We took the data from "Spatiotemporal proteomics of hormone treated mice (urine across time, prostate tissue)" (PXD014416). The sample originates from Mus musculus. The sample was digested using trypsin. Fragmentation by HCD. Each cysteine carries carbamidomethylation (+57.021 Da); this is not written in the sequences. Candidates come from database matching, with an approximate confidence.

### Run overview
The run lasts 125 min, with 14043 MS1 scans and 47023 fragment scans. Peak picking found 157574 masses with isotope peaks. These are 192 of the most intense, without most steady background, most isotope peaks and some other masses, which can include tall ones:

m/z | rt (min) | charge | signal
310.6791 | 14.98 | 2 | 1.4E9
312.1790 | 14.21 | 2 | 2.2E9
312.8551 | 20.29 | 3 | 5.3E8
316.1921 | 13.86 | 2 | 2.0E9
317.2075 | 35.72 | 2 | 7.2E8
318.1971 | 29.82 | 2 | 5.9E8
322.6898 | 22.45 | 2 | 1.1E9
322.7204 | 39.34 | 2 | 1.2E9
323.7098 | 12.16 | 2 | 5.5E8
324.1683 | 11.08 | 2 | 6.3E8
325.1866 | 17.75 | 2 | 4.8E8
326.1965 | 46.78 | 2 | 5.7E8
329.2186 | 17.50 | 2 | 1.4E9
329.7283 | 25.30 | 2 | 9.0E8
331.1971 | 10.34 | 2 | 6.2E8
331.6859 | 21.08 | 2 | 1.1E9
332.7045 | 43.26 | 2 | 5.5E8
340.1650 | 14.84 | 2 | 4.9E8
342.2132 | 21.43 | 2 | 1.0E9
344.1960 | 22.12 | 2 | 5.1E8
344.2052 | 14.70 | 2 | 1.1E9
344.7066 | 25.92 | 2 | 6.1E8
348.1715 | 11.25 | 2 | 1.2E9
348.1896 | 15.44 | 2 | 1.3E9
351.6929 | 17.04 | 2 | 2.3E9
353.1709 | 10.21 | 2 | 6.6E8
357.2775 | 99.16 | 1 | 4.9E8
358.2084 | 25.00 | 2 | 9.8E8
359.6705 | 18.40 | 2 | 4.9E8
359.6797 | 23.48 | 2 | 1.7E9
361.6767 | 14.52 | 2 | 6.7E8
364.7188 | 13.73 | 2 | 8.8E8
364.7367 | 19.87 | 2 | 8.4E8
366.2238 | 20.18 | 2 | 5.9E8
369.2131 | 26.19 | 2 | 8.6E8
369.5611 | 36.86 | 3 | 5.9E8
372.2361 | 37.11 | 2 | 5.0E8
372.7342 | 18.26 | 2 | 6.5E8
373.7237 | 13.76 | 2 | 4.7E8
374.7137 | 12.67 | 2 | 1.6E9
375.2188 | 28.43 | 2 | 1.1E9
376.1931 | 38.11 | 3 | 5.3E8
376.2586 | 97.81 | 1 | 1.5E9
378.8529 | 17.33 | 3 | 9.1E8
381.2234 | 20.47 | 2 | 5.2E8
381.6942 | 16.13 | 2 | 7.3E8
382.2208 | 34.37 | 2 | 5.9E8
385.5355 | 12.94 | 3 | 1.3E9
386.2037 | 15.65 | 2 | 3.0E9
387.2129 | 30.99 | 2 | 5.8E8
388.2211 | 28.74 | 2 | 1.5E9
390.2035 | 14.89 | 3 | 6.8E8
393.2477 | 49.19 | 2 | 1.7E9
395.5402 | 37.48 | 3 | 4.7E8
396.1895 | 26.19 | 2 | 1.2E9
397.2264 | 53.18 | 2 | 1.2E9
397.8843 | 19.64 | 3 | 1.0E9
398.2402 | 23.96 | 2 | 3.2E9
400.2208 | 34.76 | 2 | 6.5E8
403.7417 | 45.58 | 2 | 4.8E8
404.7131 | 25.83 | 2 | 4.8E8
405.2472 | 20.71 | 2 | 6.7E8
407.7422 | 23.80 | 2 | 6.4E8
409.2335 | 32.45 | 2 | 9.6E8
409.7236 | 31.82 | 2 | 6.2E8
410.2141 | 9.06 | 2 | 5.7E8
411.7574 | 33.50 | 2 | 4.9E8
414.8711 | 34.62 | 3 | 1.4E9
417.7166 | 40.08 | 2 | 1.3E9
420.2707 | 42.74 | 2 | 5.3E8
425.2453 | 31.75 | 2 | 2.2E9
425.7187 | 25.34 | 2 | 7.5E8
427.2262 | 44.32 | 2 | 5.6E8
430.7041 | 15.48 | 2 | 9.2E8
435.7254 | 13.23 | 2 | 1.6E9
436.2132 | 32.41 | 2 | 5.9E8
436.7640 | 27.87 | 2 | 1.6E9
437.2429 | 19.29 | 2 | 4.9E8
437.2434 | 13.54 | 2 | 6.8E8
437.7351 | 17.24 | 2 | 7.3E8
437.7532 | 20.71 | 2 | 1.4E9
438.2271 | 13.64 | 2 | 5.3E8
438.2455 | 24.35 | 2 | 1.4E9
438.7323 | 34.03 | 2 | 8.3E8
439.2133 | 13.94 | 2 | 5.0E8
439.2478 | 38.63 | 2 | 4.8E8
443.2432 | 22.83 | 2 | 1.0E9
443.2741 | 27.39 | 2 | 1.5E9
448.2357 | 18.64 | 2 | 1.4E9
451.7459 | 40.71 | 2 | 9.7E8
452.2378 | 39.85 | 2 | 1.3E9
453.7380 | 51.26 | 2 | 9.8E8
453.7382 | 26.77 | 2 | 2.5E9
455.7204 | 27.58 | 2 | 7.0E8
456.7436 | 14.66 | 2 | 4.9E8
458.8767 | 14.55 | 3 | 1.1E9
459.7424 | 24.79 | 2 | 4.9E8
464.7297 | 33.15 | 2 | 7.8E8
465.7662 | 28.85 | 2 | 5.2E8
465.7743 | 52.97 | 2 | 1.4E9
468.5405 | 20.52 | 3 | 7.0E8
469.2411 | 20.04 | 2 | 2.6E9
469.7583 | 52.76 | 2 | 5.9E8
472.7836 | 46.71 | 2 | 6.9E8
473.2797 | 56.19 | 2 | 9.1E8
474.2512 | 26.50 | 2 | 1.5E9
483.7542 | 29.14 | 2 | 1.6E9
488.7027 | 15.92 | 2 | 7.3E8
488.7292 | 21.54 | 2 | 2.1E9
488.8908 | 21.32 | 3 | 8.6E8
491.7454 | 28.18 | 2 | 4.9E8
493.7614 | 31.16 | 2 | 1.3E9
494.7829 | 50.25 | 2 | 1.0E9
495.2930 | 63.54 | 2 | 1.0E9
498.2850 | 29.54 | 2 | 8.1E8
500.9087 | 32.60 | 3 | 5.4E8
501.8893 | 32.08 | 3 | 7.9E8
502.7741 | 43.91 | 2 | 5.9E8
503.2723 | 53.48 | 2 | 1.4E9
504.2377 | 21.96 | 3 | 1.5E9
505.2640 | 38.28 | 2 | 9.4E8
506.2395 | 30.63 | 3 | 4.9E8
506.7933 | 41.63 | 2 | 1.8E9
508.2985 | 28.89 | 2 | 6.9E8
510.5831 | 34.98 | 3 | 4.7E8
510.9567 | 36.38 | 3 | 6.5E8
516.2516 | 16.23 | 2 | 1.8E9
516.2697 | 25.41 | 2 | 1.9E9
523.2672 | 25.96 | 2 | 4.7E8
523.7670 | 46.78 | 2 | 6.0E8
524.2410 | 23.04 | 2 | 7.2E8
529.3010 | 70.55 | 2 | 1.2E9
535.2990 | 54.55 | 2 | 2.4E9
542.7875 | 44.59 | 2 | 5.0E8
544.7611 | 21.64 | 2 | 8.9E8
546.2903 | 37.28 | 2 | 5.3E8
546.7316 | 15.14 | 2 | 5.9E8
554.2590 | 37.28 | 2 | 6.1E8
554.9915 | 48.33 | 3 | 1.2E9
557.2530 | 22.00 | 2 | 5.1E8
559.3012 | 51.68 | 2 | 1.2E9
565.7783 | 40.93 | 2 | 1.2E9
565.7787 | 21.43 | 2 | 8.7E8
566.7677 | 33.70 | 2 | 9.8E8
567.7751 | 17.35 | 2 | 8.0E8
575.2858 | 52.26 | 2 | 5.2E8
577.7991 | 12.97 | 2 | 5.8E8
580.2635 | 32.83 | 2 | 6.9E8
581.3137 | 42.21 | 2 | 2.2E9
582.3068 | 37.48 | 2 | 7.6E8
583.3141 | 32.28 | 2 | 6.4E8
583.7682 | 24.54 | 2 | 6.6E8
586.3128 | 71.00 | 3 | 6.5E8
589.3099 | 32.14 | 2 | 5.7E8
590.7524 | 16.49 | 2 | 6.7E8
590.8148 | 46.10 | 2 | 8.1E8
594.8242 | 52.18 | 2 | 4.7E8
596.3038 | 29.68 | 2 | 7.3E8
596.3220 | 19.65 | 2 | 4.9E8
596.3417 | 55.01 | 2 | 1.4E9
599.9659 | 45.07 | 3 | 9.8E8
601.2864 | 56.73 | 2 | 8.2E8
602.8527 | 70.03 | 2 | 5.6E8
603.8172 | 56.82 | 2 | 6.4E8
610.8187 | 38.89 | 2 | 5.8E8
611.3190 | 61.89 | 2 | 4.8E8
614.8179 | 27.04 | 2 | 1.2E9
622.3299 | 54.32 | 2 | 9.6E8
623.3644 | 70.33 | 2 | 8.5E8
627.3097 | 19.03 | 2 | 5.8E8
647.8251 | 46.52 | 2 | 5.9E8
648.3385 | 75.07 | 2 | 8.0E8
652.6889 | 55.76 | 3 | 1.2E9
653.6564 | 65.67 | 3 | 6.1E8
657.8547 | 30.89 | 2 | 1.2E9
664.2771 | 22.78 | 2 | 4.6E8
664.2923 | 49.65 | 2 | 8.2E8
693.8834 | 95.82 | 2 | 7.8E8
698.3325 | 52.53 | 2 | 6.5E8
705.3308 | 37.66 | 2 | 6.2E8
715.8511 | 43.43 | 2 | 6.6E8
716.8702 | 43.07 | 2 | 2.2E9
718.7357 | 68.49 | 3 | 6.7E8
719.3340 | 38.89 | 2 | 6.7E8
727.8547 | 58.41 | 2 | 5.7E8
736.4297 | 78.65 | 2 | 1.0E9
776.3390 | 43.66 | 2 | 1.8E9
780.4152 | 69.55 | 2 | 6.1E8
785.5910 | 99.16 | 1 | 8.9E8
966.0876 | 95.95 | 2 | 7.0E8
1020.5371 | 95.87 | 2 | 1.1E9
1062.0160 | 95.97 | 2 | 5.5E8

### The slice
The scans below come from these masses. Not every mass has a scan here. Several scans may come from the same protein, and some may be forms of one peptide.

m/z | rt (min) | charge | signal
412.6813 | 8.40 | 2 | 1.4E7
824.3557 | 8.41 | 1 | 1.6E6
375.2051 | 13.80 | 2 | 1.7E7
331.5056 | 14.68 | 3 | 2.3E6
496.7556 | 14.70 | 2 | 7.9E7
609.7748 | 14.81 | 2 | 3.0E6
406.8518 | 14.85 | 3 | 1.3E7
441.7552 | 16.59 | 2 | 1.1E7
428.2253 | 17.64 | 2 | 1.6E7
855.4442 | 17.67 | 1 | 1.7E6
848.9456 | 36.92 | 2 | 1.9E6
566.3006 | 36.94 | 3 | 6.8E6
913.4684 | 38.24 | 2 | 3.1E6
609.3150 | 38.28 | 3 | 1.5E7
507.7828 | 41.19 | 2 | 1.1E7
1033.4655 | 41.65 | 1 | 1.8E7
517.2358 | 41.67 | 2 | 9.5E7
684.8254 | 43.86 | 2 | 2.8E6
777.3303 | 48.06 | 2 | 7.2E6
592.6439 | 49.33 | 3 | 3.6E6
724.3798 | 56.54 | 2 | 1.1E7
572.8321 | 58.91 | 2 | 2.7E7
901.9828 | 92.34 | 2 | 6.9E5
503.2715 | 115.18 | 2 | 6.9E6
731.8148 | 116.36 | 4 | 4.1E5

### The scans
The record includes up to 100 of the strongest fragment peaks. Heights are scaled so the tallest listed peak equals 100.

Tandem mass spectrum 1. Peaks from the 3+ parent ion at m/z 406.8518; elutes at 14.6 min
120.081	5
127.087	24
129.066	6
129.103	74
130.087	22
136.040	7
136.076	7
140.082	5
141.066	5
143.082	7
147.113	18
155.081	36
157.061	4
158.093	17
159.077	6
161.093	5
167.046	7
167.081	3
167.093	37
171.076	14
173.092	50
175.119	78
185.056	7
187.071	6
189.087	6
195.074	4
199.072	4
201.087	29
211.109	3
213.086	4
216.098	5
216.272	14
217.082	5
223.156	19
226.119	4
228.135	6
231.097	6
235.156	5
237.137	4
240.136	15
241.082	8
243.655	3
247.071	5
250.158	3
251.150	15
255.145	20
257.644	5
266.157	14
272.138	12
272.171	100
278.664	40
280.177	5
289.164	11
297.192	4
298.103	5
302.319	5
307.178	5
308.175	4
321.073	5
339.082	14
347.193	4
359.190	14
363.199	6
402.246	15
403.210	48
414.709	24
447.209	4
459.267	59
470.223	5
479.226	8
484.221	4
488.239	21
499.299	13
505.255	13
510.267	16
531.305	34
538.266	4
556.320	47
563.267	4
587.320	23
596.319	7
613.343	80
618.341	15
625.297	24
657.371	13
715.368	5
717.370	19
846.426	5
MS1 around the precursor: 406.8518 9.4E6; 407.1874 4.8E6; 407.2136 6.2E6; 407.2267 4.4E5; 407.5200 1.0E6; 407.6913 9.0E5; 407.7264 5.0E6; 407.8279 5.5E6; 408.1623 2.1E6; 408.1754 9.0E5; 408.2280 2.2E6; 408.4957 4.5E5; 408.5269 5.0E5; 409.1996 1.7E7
Likeliest peptide: NEEEGEKMPR (prob. 0.99)
From: Complement C1r-B subcomponent (C1rb, Q8CFG9) (or a close relative)
Fragment ions: y2 = 272.171; y1 = 175.119; y3 = 403.210; y4 = 531.305; y7-H2O^2 = 414.709; y8^2 = 488.239; y2-NH3 = 255.145; y6 = 717.370; y1-NH3 = 158.093; y6^2 = 359.190; y4^2 = 266.157; y8-H2O^2 = 479.226; y7 = 846.426; a2 = 216.098; y4-NH3^2 = 257.644
Probably co-isolated: AEGPGLNR/2 at m/z 407.21, with b2 = 201.087; y2 = 289.164; y3 = 402.246; y4 = 459.267; y5 = 556.320; y6 = 613.343

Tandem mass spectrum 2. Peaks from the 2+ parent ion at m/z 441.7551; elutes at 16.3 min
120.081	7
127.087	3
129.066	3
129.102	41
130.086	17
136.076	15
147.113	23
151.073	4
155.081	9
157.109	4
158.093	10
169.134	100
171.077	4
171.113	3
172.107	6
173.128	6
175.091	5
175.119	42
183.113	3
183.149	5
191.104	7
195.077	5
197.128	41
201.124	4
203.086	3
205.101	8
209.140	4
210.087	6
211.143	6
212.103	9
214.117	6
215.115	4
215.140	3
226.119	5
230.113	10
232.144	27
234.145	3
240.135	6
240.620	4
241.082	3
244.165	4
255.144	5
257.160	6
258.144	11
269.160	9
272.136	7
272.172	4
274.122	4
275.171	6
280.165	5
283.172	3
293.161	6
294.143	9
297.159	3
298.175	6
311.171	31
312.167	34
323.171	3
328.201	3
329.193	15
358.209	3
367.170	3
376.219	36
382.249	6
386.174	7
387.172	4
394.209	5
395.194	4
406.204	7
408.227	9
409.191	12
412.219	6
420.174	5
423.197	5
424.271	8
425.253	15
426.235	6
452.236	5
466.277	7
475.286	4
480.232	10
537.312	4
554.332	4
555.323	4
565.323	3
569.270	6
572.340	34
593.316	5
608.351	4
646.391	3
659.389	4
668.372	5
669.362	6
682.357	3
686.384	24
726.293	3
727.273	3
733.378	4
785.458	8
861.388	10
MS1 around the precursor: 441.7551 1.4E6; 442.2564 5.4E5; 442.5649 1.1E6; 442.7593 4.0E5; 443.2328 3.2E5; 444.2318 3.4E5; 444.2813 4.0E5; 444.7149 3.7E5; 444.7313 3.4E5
Likeliest peptide: PVNPVTQK (prob. 0.99)
From: Complement C1r-B subcomponent (C1rb, Q8CFG9) (or a close relative)
Fragment ions: a2 = 169.134; b2 = 197.128; y1-H2O = 129.102; y3 = 376.219; y5 = 572.340; b3 = 311.171; y6 = 686.384; y1 = 147.113; y1-NH3 = 130.086; y2-NH3 = 258.144; int. TQ = 230.113; b4 = 408.227; int. NP = 212.103; b3-NH3 = 294.143; y7 = 785.458; int. VT-CO = 173.128; int. PVT = 298.175; y6-NH3 = 669.362; b3-H2O = 293.161; y2 = 275.171; y2-H2O = 257.160; int. VN = 214.117; int. NPVT = 412.219; int. PVTQ = 426.235; int. PVT-H2O = 280.165; y6-H2O = 668.372; y4 = 475.286; y5-H2O = 554.332; int. VT = 201.124; int. VT-H2O = 183.113; y3-H2O = 358.209

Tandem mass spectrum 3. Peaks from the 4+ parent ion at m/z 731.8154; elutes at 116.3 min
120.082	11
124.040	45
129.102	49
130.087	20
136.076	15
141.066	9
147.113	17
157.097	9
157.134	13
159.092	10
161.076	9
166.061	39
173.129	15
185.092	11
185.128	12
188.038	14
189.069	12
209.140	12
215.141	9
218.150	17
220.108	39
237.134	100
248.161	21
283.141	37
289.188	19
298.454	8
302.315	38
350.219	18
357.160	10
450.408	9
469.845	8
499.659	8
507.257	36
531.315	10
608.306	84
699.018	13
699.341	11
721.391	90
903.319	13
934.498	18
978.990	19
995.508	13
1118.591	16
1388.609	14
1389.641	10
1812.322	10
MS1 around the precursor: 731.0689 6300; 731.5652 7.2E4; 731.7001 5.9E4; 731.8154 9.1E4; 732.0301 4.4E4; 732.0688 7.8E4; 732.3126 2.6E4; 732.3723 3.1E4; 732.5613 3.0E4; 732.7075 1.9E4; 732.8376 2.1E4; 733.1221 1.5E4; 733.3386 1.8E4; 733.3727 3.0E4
Likeliest peptide: no reliable match

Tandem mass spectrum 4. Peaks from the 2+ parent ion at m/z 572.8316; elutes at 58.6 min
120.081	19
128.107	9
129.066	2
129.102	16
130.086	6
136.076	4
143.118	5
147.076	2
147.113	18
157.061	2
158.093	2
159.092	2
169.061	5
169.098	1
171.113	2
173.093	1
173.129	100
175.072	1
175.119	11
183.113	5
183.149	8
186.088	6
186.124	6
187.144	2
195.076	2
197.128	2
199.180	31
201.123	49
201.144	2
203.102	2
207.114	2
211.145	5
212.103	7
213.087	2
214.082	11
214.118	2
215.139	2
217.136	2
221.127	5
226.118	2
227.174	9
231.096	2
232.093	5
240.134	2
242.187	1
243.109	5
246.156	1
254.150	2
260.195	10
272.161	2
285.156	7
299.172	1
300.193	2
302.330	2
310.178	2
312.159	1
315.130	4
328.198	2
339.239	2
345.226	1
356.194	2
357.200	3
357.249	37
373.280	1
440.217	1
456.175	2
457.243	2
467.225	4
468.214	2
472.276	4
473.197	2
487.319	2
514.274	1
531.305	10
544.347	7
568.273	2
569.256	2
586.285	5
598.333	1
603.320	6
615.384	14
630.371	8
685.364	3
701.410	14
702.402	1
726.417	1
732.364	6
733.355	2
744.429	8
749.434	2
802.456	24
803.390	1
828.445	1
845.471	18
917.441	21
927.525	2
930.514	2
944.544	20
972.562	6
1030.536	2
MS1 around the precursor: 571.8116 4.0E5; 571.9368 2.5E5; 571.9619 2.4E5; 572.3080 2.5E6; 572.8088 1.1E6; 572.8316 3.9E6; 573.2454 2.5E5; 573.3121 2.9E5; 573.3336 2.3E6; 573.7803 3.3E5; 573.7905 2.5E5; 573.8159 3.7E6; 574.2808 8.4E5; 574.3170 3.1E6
Likeliest peptide: TVVTEAGNLLK (prob. 0.99)
From: Prosaposin (Psap, Q61207)
Fragment ions: a2 = 173.129; b2 = 201.123; y9 = 944.544; y8 = 845.471; y1 = 147.113; y1-H2O = 129.102; y6 = 615.384; y2 = 260.195; y7 = 744.429; int. GNL = 285.156; y5 = 544.347; y1-NH3 = 130.086; int. AGN = 243.109; b2-H2O = 183.113; int. AGNL = 356.194; y4 = 487.319; b3 = 300.193; y9-NH3 = 927.525; y8-NH3 = 828.445; y2-H2O = 242.187; y3 = 373.280; y7-H2O = 726.417
Probably co-isolated: SSGLTAVWVAR/2 at m/z 573.82, with b2 = 175.072; y1 = 175.119; b3 = 232.093; y2 = 246.156; y3 = 345.226; y4 = 531.305; y5 = 630.371; y6 = 701.410; y7 = 802.456; y9 = 972.562

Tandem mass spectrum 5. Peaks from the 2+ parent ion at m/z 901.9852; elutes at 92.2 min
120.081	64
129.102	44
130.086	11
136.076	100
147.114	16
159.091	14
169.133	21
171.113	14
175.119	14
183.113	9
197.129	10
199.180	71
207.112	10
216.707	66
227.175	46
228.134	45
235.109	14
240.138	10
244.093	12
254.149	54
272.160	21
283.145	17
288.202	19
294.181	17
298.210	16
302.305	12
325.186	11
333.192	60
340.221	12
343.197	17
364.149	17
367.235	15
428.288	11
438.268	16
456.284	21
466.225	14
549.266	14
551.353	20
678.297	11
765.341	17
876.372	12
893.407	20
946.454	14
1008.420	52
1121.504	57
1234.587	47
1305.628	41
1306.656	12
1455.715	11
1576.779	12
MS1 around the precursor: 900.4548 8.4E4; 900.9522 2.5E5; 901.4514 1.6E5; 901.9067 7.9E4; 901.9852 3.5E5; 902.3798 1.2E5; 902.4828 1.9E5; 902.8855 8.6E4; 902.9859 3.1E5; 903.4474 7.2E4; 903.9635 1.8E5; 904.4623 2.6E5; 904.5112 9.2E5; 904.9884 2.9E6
Likeliest peptide: ILGTLALIDQSETDWK (prob. 0.90)
From: Inorganic pyrophosphatase 2, mitochondrial (Ppa2, Q91VM9)
Fragment ions: a2 = 199.180; y2 = 333.192; y9 = 1121.504; int. LGT-H2O = 254.149; y8 = 1008.420; y10 = 1234.587; b2 = 227.175; y1-H2O = 129.102; y11 = 1305.628; int. LGT = 272.160; y7 = 893.407; b6-H2O = 551.353; int. GTLA = 343.197; y6 = 765.341; y1 = 147.114; int. LAL = 298.210; b4-H2O = 367.235; int. LG = 171.113; y4 = 549.266; imm. W = 159.091; y14 = 1576.779; y7-NH3 = 876.372; int. DQ = 244.093; y1-NH3 = 130.086; y5 = 678.297

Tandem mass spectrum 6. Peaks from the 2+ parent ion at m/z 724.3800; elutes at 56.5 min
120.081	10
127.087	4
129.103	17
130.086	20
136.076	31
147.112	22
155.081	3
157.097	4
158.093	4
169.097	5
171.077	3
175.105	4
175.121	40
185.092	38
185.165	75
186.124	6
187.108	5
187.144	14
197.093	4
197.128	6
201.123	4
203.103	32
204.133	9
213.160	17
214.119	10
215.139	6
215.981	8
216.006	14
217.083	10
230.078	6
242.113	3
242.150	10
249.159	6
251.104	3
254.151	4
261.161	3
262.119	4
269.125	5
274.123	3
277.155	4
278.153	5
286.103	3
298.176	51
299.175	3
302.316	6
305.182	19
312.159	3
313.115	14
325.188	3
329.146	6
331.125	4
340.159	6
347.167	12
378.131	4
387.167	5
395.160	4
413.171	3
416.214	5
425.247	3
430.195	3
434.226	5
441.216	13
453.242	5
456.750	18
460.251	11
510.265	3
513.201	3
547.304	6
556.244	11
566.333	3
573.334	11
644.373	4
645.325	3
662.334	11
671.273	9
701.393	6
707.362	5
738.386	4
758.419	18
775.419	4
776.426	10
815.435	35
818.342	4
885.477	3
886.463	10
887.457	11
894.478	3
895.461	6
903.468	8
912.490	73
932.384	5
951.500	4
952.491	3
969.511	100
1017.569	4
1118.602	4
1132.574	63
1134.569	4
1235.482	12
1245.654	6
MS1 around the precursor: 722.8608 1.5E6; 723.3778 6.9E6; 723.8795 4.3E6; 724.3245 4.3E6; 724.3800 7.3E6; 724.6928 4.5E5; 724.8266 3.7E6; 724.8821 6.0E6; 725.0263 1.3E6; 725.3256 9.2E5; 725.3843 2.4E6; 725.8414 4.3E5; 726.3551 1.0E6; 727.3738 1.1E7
Likeliest peptide: TTIYGPGGGALLGDR (prob. 0.99)
From: Complement C1r-B subcomponent (C1rb, Q8CFG9)
Fragment ions: y11 = 969.511; y10 = 912.490; y12 = 1132.574; b3-H2O = 298.176; y1 = 175.121; b2-H2O = 185.092; y9 = 815.435; b2 = 203.103; imm. Y = 136.076; y8 = 758.419; y10^2 = 456.750; int. TI-CO = 187.144; y3 = 347.167; y4 = 460.251; y5 = 573.334; int. GAL = 242.150; y7 = 701.393; y13 = 1245.654; int. IY-CO = 249.159; y10-NH3 = 895.461; int. TI-H2O = 197.128; int. TI = 215.139; int. PGGGA = 340.159; int. GPGG = 269.125; y11-H2O = 951.500; y1-NH3 = 158.093; a2 = 175.105; int. GP-CO = 127.087; int. IY = 277.155; y6 = 644.373; int. GP = 155.081; y11-NH3 = 952.491; y10-H2O = 894.478

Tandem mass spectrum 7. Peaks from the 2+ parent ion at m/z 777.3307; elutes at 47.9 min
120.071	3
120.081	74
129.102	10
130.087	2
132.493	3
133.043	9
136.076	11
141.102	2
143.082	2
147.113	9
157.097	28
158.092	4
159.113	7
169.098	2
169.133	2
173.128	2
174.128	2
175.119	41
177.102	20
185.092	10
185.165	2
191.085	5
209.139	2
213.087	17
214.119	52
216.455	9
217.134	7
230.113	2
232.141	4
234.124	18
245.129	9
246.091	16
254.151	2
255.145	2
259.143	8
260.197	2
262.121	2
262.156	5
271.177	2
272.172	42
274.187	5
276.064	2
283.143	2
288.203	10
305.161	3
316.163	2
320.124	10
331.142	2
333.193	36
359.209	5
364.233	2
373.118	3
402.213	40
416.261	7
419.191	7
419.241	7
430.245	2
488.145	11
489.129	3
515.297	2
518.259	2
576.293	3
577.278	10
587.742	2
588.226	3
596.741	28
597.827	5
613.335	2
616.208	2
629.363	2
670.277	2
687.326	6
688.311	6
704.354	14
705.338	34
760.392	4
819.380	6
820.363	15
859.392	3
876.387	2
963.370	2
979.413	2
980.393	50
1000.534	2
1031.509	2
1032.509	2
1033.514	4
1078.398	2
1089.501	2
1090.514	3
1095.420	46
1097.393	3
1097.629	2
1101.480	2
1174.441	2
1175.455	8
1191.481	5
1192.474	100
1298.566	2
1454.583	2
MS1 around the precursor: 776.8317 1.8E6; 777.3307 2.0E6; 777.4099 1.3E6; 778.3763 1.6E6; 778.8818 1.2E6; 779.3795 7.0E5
Likeliest peptide: none found

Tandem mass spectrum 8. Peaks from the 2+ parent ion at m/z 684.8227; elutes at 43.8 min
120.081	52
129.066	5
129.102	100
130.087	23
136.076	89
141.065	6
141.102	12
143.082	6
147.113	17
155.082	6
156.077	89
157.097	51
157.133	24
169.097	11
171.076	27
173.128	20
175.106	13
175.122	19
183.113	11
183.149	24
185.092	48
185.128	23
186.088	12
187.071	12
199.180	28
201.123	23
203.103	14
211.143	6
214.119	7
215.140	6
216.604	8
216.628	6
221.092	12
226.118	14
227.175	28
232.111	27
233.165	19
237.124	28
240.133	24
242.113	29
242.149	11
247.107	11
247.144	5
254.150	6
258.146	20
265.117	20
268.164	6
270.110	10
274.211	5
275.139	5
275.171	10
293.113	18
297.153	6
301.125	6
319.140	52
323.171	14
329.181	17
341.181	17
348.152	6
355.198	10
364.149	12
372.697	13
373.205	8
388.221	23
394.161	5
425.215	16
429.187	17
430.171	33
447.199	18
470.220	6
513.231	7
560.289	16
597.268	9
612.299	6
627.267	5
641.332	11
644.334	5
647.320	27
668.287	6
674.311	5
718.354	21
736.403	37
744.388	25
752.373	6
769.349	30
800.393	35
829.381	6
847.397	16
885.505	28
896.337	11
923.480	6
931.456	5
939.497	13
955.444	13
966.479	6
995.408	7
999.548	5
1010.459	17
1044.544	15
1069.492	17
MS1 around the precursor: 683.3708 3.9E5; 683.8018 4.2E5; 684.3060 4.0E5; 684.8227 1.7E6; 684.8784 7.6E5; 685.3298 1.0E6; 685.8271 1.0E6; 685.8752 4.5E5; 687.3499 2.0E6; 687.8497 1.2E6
Likeliest peptide: GVTTYEASIQYH (prob. 0.99)
From: Complement C1r-B subcomponent (C1rb, Q8CFG9) (or a close relative)
Fragment ions: a2 = 129.102; y1 = 156.077; imm. Y = 136.076; y2 = 319.140; b2 = 157.097; y3-NH3 = 430.171; y5 = 647.320; b3-H2O = 240.133; y6 = 718.354; b3 = 258.146; y3 = 447.199; int. SIQ = 329.181; y3-H2O = 429.187; y8 = 1010.459; b4-H2O = 341.181; y4 = 560.289; y7 = 847.397; int. YEA = 364.149; y7-H2O = 829.381; int. TYE = 394.161

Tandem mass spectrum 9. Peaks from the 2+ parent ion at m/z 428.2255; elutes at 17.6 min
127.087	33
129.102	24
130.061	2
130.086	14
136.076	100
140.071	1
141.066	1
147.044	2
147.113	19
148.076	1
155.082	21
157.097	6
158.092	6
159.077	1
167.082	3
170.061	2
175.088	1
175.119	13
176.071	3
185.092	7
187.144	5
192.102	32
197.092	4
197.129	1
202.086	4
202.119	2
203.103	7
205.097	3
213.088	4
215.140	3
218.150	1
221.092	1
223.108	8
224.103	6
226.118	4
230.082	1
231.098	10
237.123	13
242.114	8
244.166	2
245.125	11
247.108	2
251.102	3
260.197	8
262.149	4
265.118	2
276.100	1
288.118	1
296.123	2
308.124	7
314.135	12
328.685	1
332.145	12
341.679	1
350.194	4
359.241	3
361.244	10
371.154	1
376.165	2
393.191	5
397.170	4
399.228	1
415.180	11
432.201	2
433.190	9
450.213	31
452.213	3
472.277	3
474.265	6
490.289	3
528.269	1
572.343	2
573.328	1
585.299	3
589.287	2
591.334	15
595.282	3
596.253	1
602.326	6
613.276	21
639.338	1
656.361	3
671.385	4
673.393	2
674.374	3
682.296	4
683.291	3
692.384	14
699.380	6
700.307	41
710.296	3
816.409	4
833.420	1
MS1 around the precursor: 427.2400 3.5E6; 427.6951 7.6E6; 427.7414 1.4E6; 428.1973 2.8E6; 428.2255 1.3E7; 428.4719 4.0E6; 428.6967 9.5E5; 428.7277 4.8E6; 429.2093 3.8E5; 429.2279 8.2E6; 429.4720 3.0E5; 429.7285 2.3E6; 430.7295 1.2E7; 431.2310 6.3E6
Likeliest peptide: YTTETIK (prob. 0.99)
From: Complement C1r-B subcomponent (C1rb, Q8CFG9) (or a close relative)
Fragment ions: imm. Y = 136.076; y1-H2O = 129.102; y1 = 147.113; y5 = 591.334; y1-NH3 = 130.086; y6 = 692.384; a2 = 237.123; int. TTE = 332.145; int. TTE-H2O = 314.135; y3 = 361.244; int. TTET = 433.190; y2 = 260.197; y4 = 490.289; y6-H2O = 674.374; y4-H2O = 472.277; b2 = 265.118; b2-H2O = 247.108; b5 = 596.253; y5-H2O = 573.328

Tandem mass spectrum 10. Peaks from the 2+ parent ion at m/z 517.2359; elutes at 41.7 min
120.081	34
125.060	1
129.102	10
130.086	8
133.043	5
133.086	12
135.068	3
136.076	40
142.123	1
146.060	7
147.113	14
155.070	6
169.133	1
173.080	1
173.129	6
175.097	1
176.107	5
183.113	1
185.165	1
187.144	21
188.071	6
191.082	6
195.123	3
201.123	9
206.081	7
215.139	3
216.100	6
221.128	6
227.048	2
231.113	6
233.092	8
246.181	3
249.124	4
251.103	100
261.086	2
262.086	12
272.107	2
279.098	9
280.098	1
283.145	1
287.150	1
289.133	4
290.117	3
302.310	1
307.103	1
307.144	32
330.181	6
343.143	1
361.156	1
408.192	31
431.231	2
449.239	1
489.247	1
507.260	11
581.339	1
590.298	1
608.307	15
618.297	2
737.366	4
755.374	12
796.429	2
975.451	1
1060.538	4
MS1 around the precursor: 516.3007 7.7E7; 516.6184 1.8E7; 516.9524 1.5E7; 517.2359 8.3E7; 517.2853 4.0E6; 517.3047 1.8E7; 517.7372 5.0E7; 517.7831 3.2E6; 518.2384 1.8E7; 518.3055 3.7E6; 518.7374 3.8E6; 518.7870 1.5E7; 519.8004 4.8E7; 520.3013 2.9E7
Likeliest peptide: DYFTVTCK (prob. 0.99)
From: Complement C1r-B subcomponent (C1rb, Q8CFG9)
Fragment ions: a2 = 251.103; imm. Y = 136.076; imm. F = 120.081; y2 = 307.144; y3 = 408.192; y5 = 608.307; y1 = 147.113; int. TC = 262.086; y6 = 755.374; y4 = 507.260; y1-H2O = 129.102; int. TV = 201.123; b2 = 279.098; y1-NH3 = 130.086; int. FT-H2O = 231.113; int. FT-CO = 221.128; int. TV-CO = 173.129; imm. C(cam) = 133.043; y2-H2O = 289.133; int. FT = 249.124; y6-H2O = 737.366; y2-NH3 = 290.117; b2-H2O = 261.086; y4-H2O = 489.247; y5-H2O = 590.298; int. VTC = 361.156; int. TV-H2O = 183.113; int. VTC-H2O = 343.143; int. FTVT = 449.239

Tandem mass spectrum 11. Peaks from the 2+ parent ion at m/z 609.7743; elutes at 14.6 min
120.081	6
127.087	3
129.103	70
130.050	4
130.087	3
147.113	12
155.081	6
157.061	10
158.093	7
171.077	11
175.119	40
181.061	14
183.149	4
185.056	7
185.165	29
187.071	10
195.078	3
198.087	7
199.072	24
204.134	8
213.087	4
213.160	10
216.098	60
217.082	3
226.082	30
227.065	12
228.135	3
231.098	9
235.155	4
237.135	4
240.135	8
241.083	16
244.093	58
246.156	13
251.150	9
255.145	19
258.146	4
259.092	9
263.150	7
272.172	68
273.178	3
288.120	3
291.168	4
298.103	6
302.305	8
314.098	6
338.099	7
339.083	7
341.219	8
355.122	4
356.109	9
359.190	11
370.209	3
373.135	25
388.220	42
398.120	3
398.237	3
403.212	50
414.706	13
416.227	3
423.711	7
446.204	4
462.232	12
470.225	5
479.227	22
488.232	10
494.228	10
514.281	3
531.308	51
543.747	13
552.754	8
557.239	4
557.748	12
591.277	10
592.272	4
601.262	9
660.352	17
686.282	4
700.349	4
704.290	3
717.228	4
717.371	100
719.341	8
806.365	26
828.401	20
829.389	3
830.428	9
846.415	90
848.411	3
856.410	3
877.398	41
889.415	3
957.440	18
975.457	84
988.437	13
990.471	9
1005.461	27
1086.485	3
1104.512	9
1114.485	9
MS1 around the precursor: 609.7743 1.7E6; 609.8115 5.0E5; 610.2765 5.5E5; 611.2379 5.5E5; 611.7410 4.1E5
The same neutral mass as scan 1, at another charge and at about the same time. Recurring here: that scan's y1, y2, y3, y4, y6, y6^2, y7 and y8^2.
Likeliest peptide: NEEEGEKMPR (prob. 0.99)
From: Complement C1r-B subcomponent (C1rb, Q8CFG9) (or a close relative)
Fragment ions: y6 = 717.371; y7 = 846.415; y8 = 975.457; y2 = 272.172; a2 = 216.098; b2 = 244.093; y4 = 531.308; y3 = 403.212; y1 = 175.119; b2-H2O = 226.082; b3 = 373.135; y8-H2O^2 = 479.227; y7-H2O = 828.401; y2-NH3 = 255.145; y8-H2O = 957.440; y5 = 660.352; int. EE-H2O = 241.083; y9-H2O^2 = 543.747; y7-H2O^2 = 414.706; b2-NH3 = 227.065; y6^2 = 359.190; y8^2 = 488.232; int. EG = 187.071; int. EE = 259.092; p-NH3^2 = 601.262; int. EE-CO = 231.098; b3-NH3 = 356.109; y9^2 = 552.754; int. EK-H2O = 240.135; y1-NH3 = 158.093; y7^2 = 423.711; int. GEKM = 446.204; int. EK = 258.146; y6-NH3 = 700.349; b3-H2O = 355.122; y7-NH3 = 829.389; y4-NH3 = 514.281; y9-H2O = 1086.485

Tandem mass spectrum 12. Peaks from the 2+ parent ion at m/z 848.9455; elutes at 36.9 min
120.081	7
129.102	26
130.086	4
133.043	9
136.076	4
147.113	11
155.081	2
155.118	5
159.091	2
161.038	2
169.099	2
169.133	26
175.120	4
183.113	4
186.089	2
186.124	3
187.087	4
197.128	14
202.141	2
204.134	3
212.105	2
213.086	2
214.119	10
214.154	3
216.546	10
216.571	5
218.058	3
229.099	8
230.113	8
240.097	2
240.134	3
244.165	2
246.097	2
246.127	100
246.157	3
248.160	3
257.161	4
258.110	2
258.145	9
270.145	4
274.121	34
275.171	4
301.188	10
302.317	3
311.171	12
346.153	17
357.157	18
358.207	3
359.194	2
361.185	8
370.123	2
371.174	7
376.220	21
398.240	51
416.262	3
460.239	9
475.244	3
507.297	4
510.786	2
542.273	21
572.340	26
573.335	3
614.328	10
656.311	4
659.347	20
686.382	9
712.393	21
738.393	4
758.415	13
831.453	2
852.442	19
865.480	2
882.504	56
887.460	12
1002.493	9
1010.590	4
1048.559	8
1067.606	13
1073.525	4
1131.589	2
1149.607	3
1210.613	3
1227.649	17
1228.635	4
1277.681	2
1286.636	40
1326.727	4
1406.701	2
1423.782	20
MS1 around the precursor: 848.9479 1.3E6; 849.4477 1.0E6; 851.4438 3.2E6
Compared with scan 2, the neutral mass is about 814.38 Da heavier. Shared peaks include that scan's y1, y2, y3, y5 and y6.
Likeliest peptide: CLPVCGKPVNPVTQK (prob. 0.99)
From: Complement C1r-B subcomponent (C1rb, Q8CFG9) (or a close relative)
Fragment ions: a2 = 246.127; y8 = 882.504; b2 = 274.121; y1-H2O = 129.102; y5 = 572.340; int. PV-CO = 169.133; y3 = 376.220; int. PVCGK = 542.273; y13^2 = 712.393; y13 = 1423.782; int. PVC = 357.157; int. CGK = 346.153; y11 = 1227.649; int. PV = 197.128; int. PVN = 311.171; y1 = 147.113; int. VN = 214.119; y11^2 = 614.328; y2-NH3 = 258.145; y6 = 686.382; a1 = 133.043; int. TQ = 230.113; b3 = 371.174; y2 = 275.171; y9 = 1010.590; y2-H2O = 257.161; y1-NH3 = 130.086; y12 = 1326.727; y11-NH3 = 1210.613; y3-H2O = 358.207; int. GK = 186.124; int. CG = 218.058; y3-NH3 = 359.194; int. NP = 212.105; y8-NH3 = 865.480

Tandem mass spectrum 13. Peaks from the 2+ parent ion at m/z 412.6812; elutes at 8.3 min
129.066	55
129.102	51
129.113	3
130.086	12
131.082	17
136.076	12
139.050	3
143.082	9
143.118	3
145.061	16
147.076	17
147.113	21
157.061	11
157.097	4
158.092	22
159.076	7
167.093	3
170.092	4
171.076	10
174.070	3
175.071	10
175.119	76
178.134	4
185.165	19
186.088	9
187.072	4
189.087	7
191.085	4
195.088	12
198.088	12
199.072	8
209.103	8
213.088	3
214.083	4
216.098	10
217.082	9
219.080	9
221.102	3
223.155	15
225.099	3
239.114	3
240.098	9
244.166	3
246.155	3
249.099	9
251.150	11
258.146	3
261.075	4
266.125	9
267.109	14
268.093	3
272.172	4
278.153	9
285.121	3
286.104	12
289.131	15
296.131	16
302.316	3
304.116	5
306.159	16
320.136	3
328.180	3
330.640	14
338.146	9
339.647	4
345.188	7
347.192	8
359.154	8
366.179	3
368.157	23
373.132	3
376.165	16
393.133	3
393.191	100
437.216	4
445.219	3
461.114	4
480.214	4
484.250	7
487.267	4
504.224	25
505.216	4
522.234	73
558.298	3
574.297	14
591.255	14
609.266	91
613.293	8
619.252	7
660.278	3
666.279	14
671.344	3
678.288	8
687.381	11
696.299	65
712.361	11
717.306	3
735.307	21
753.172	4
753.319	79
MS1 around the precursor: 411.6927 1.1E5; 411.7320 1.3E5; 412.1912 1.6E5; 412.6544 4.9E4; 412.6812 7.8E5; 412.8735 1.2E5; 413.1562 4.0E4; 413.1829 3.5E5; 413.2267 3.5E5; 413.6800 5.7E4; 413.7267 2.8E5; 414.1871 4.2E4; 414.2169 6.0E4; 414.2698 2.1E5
Likeliest peptide: AGSSESMR (prob. 0.99)
From: Complement C1r-B subcomponent (C1rb, Q8CFG9) (or a close relative)
Fragment ions: y3 = 393.191; y5 = 609.266; y7 = 753.319; y1 = 175.119; y4 = 522.234; y6 = 696.299; b2 = 129.066; y4-H2O = 504.224; y7-H2O^2 = 368.157; y1-NH3 = 158.092; y7-H2O = 735.307; int. SS-CO = 147.076; int. GS = 145.061; y3-NH3 = 376.165; y2 = 306.159; y5-H2O^2 = 296.131; y2-NH3 = 289.131; y5-H2O = 591.255; b3-H2O = 198.088; int. SSE-H2O = 286.104; int. SS-H2O = 157.061; b3 = 216.098; int. SS = 175.071; int. SE = 217.082; int. SM = 219.080; int. SE-H2O = 199.072; y6-H2O = 678.288; int. SE-CO = 189.087; int. SSE = 304.116; y6-H2O^2 = 339.647; int. SM-CO = 191.085; imm. R = 129.113; b4-H2O = 285.121

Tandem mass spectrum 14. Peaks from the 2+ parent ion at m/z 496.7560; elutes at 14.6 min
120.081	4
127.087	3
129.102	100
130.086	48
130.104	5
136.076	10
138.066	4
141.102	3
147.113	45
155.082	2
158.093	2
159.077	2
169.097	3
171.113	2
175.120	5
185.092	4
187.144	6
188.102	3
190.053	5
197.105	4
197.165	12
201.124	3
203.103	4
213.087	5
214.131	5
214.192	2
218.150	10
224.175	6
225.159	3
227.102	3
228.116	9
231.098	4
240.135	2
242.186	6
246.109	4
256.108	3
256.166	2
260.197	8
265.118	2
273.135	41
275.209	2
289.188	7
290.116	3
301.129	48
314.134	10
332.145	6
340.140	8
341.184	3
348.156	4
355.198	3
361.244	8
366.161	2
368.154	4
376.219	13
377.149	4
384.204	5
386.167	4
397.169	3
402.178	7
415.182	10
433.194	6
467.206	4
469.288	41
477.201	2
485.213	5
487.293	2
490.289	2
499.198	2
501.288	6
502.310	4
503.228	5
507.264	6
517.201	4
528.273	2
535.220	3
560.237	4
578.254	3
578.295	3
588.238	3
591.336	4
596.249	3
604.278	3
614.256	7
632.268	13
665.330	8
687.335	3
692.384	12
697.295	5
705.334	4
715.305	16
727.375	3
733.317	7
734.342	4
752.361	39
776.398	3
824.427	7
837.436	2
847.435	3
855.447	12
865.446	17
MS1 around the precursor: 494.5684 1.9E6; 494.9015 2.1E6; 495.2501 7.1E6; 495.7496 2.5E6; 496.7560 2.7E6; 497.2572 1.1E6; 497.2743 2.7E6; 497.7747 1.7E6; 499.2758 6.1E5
Relative to scan 9, the neutral mass is about 137.06 Da heavier. Recurring here: scan 9's y1, y2, y3, y4, y5 and y6. Shifted by that mass: scan 9's b2 to 402.178 (b3 here), b5 to 733.317 (b6 here).
Likeliest peptide: HYTTETIK (prob. 0.99)
From: Complement C1r-B subcomponent (C1rb, Q8CFG9) (or a close relative)
Fragment ions: y1-H2O = 129.102; b2 = 301.129; y1-NH3 = 130.086; y1 = 147.113; a2 = 273.135; b6-H2O = 715.305; b5 = 632.268; y6 = 692.384; y7 = 855.447; int. TTE-H2O = 314.134; imm. Y = 136.076; y2 = 260.197; y3 = 361.244; b6 = 733.317; b5-H2O = 614.256; b3 = 402.178; int. TTE = 332.145; y2-H2O = 242.186; int. TTET = 433.194; b4-H2O = 485.213; y1-H2O isotope = 130.104; b4 = 503.228; y5 = 591.336; a5 = 604.278; y4 = 490.289; y7-H2O = 837.436

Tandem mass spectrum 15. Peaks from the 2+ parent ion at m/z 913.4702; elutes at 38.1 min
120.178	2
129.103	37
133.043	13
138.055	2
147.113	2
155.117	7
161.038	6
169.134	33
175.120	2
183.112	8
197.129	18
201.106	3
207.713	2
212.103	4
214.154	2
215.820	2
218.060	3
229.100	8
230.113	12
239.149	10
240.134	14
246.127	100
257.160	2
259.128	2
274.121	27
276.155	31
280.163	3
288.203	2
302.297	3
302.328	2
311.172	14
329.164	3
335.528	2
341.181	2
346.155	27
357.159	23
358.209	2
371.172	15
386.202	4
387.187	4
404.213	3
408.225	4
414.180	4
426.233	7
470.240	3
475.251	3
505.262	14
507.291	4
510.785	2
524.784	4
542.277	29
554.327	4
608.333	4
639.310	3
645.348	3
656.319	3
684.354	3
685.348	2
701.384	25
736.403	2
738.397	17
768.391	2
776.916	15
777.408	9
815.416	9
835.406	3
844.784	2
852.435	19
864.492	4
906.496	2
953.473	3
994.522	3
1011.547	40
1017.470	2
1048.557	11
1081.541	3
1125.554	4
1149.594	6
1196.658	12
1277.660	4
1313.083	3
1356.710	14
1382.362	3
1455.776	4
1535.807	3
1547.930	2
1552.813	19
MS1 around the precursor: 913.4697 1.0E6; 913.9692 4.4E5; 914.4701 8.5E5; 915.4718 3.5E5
Relative to scan 12, this peptide measures about 129.05 Da heavier. Shared peaks include that scan's b2 and b3. Shifted by that mass: that scan's y1 to 276.155 (y2 here), y2 to 404.213 (y3 here), y3 to 505.262 (y4 here), y5 to 701.384 (y6 here), y6 to 815.416 (y7 here).
Likeliest peptide: CLPVCGKPVNPVTQKE (prob. 0.99)
From: Complement C1r-B subcomponent (C1rb, Q8CFG9) (or a close relative)
Fragment ions: a2 = 246.127; y9 = 1011.547; int. PV-CO = 169.134; y2 = 276.155; int. PVCGK = 542.277; b2 = 274.121; int. CGK = 346.155; y6 = 701.384; int. PVC = 357.159; y14 = 1552.813; int. PV = 197.129; b3 = 371.172; y14^2 = 776.916; int. PVN = 311.172; y4 = 505.262; y12 = 1356.710; a1 = 133.043; int. TQ = 230.113; y11 = 1196.658; y7 = 815.416; int. PVTQ = 426.233; y3-H2O = 386.202; int. PVTQK = 554.327; y3-NH3 = 387.187; int. NP = 212.103; int. PVNP = 408.225; int. PVCG = 414.180; int. PVNPV = 507.291; y13 = 1455.776; b10 = 1125.554; int. CG = 218.060; y3 = 404.213; y14-NH3 = 1535.807; b4 = 470.240; y9-NH3 = 994.522; y6-NH3 = 684.354; int. QK = 257.160; y14-NH3^2 = 768.391; y2-NH3 = 259.128; int. TQK = 358.209

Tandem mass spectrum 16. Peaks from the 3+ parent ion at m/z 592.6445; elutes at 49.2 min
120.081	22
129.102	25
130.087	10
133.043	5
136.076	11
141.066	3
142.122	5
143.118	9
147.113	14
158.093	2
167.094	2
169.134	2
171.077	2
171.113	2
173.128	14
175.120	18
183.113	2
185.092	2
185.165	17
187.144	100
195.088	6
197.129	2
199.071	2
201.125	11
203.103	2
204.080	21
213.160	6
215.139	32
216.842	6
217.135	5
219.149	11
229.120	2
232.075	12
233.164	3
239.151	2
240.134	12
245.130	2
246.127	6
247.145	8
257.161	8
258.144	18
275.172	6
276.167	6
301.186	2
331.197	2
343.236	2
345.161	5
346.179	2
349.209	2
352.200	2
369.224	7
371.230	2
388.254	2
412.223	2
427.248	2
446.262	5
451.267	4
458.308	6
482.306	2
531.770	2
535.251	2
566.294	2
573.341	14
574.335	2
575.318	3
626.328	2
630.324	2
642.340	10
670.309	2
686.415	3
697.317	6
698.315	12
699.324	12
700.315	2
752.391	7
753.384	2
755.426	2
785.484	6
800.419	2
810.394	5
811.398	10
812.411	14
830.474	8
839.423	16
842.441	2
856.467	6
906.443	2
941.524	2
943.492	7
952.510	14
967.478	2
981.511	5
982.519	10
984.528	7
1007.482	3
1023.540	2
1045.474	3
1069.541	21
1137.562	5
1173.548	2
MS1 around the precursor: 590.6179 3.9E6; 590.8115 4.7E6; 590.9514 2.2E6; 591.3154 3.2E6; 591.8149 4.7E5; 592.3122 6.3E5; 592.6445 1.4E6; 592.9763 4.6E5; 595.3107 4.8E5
Likeliest peptide: TLVFLGHTNM(+15.99)EQIQK picked at isotope +1 (prob. 0.85) or something else (prob. 0.15)
From: Complement C1r-B subcomponent (C1rb, Q8CFG9)
Fragment ions: a2 = 187.144; b2 = 215.139; y1-H2O = 129.102; imm. F = 120.081; y2-NH3 = 258.144; y1 = 147.113; y1-NH3 = 130.087; y2-H2O = 257.161; y2 = 275.172; y10-CH4SO = 1137.562; y8 = 1007.482; y7-CH4SO = 842.441; b2-H2O = 197.129; y3 = 388.254; y7 = 906.443; y3-NH3 = 371.230

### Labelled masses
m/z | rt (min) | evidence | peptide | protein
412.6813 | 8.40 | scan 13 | AGSSESMR | C1rb (or a close relative)
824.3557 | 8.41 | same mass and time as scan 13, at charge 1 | AGSSESMR | C1rb (or a close relative)
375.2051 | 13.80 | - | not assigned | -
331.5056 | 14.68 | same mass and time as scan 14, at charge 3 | HYTTETIK | C1rb (or a close relative)
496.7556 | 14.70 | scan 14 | HYTTETIK | C1rb (or a close relative)
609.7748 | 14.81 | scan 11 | NEEEGEKMPR | C1rb (or a close relative)
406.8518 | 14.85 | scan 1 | NEEEGEKMPR | C1rb (or a close relative)
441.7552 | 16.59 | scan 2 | PVNPVTQK | C1rb (or a close relative)
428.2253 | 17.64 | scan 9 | YTTETIK | C1rb (or a close relative)
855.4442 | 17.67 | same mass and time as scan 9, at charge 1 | YTTETIK | C1rb (or a close relative)
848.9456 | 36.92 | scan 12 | CLPVCGKPVNPVTQK | C1rb (or a close relative)
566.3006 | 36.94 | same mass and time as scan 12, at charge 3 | CLPVCGKPVNPVTQK | C1rb (or a close relative)
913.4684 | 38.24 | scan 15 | CLPVCGKPVNPVTQKE | C1rb (or a close relative)
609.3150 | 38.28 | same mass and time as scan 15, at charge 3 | CLPVCGKPVNPVTQKE | C1rb (or a close relative)
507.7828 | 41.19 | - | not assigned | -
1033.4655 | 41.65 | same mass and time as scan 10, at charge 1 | DYFTVTCK | C1rb
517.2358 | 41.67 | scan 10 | DYFTVTCK | C1rb
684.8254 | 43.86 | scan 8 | GVTTYEASIQYH | C1rb (or a close relative)
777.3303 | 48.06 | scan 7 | not assigned | -
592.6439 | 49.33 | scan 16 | TLVFLGHTNM(+15.99)EQIQK picked at isotope +1 | C1rb
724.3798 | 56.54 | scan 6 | TTIYGPGGGALLGDR | C1rb
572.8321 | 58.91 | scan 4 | TVVTEAGNLLK | Psap
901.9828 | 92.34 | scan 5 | ILGTLALIDQSETDWK | Ppa2
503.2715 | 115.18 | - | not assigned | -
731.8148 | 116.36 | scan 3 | not assigned | -

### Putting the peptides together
- Scans 1, 2, 6, 8, 9, 10, 11, 12, 13, 14, 15 and 16: 11 peptides of Complement C1r-B subcomponent (C1rb, Q8CFG9). These scans cover residues 300-307, 331-338, 393-404, 416-423, 436-461, 480-494 and 518-532 of its 706 residues. 8 of the peptides could also come from a close relative.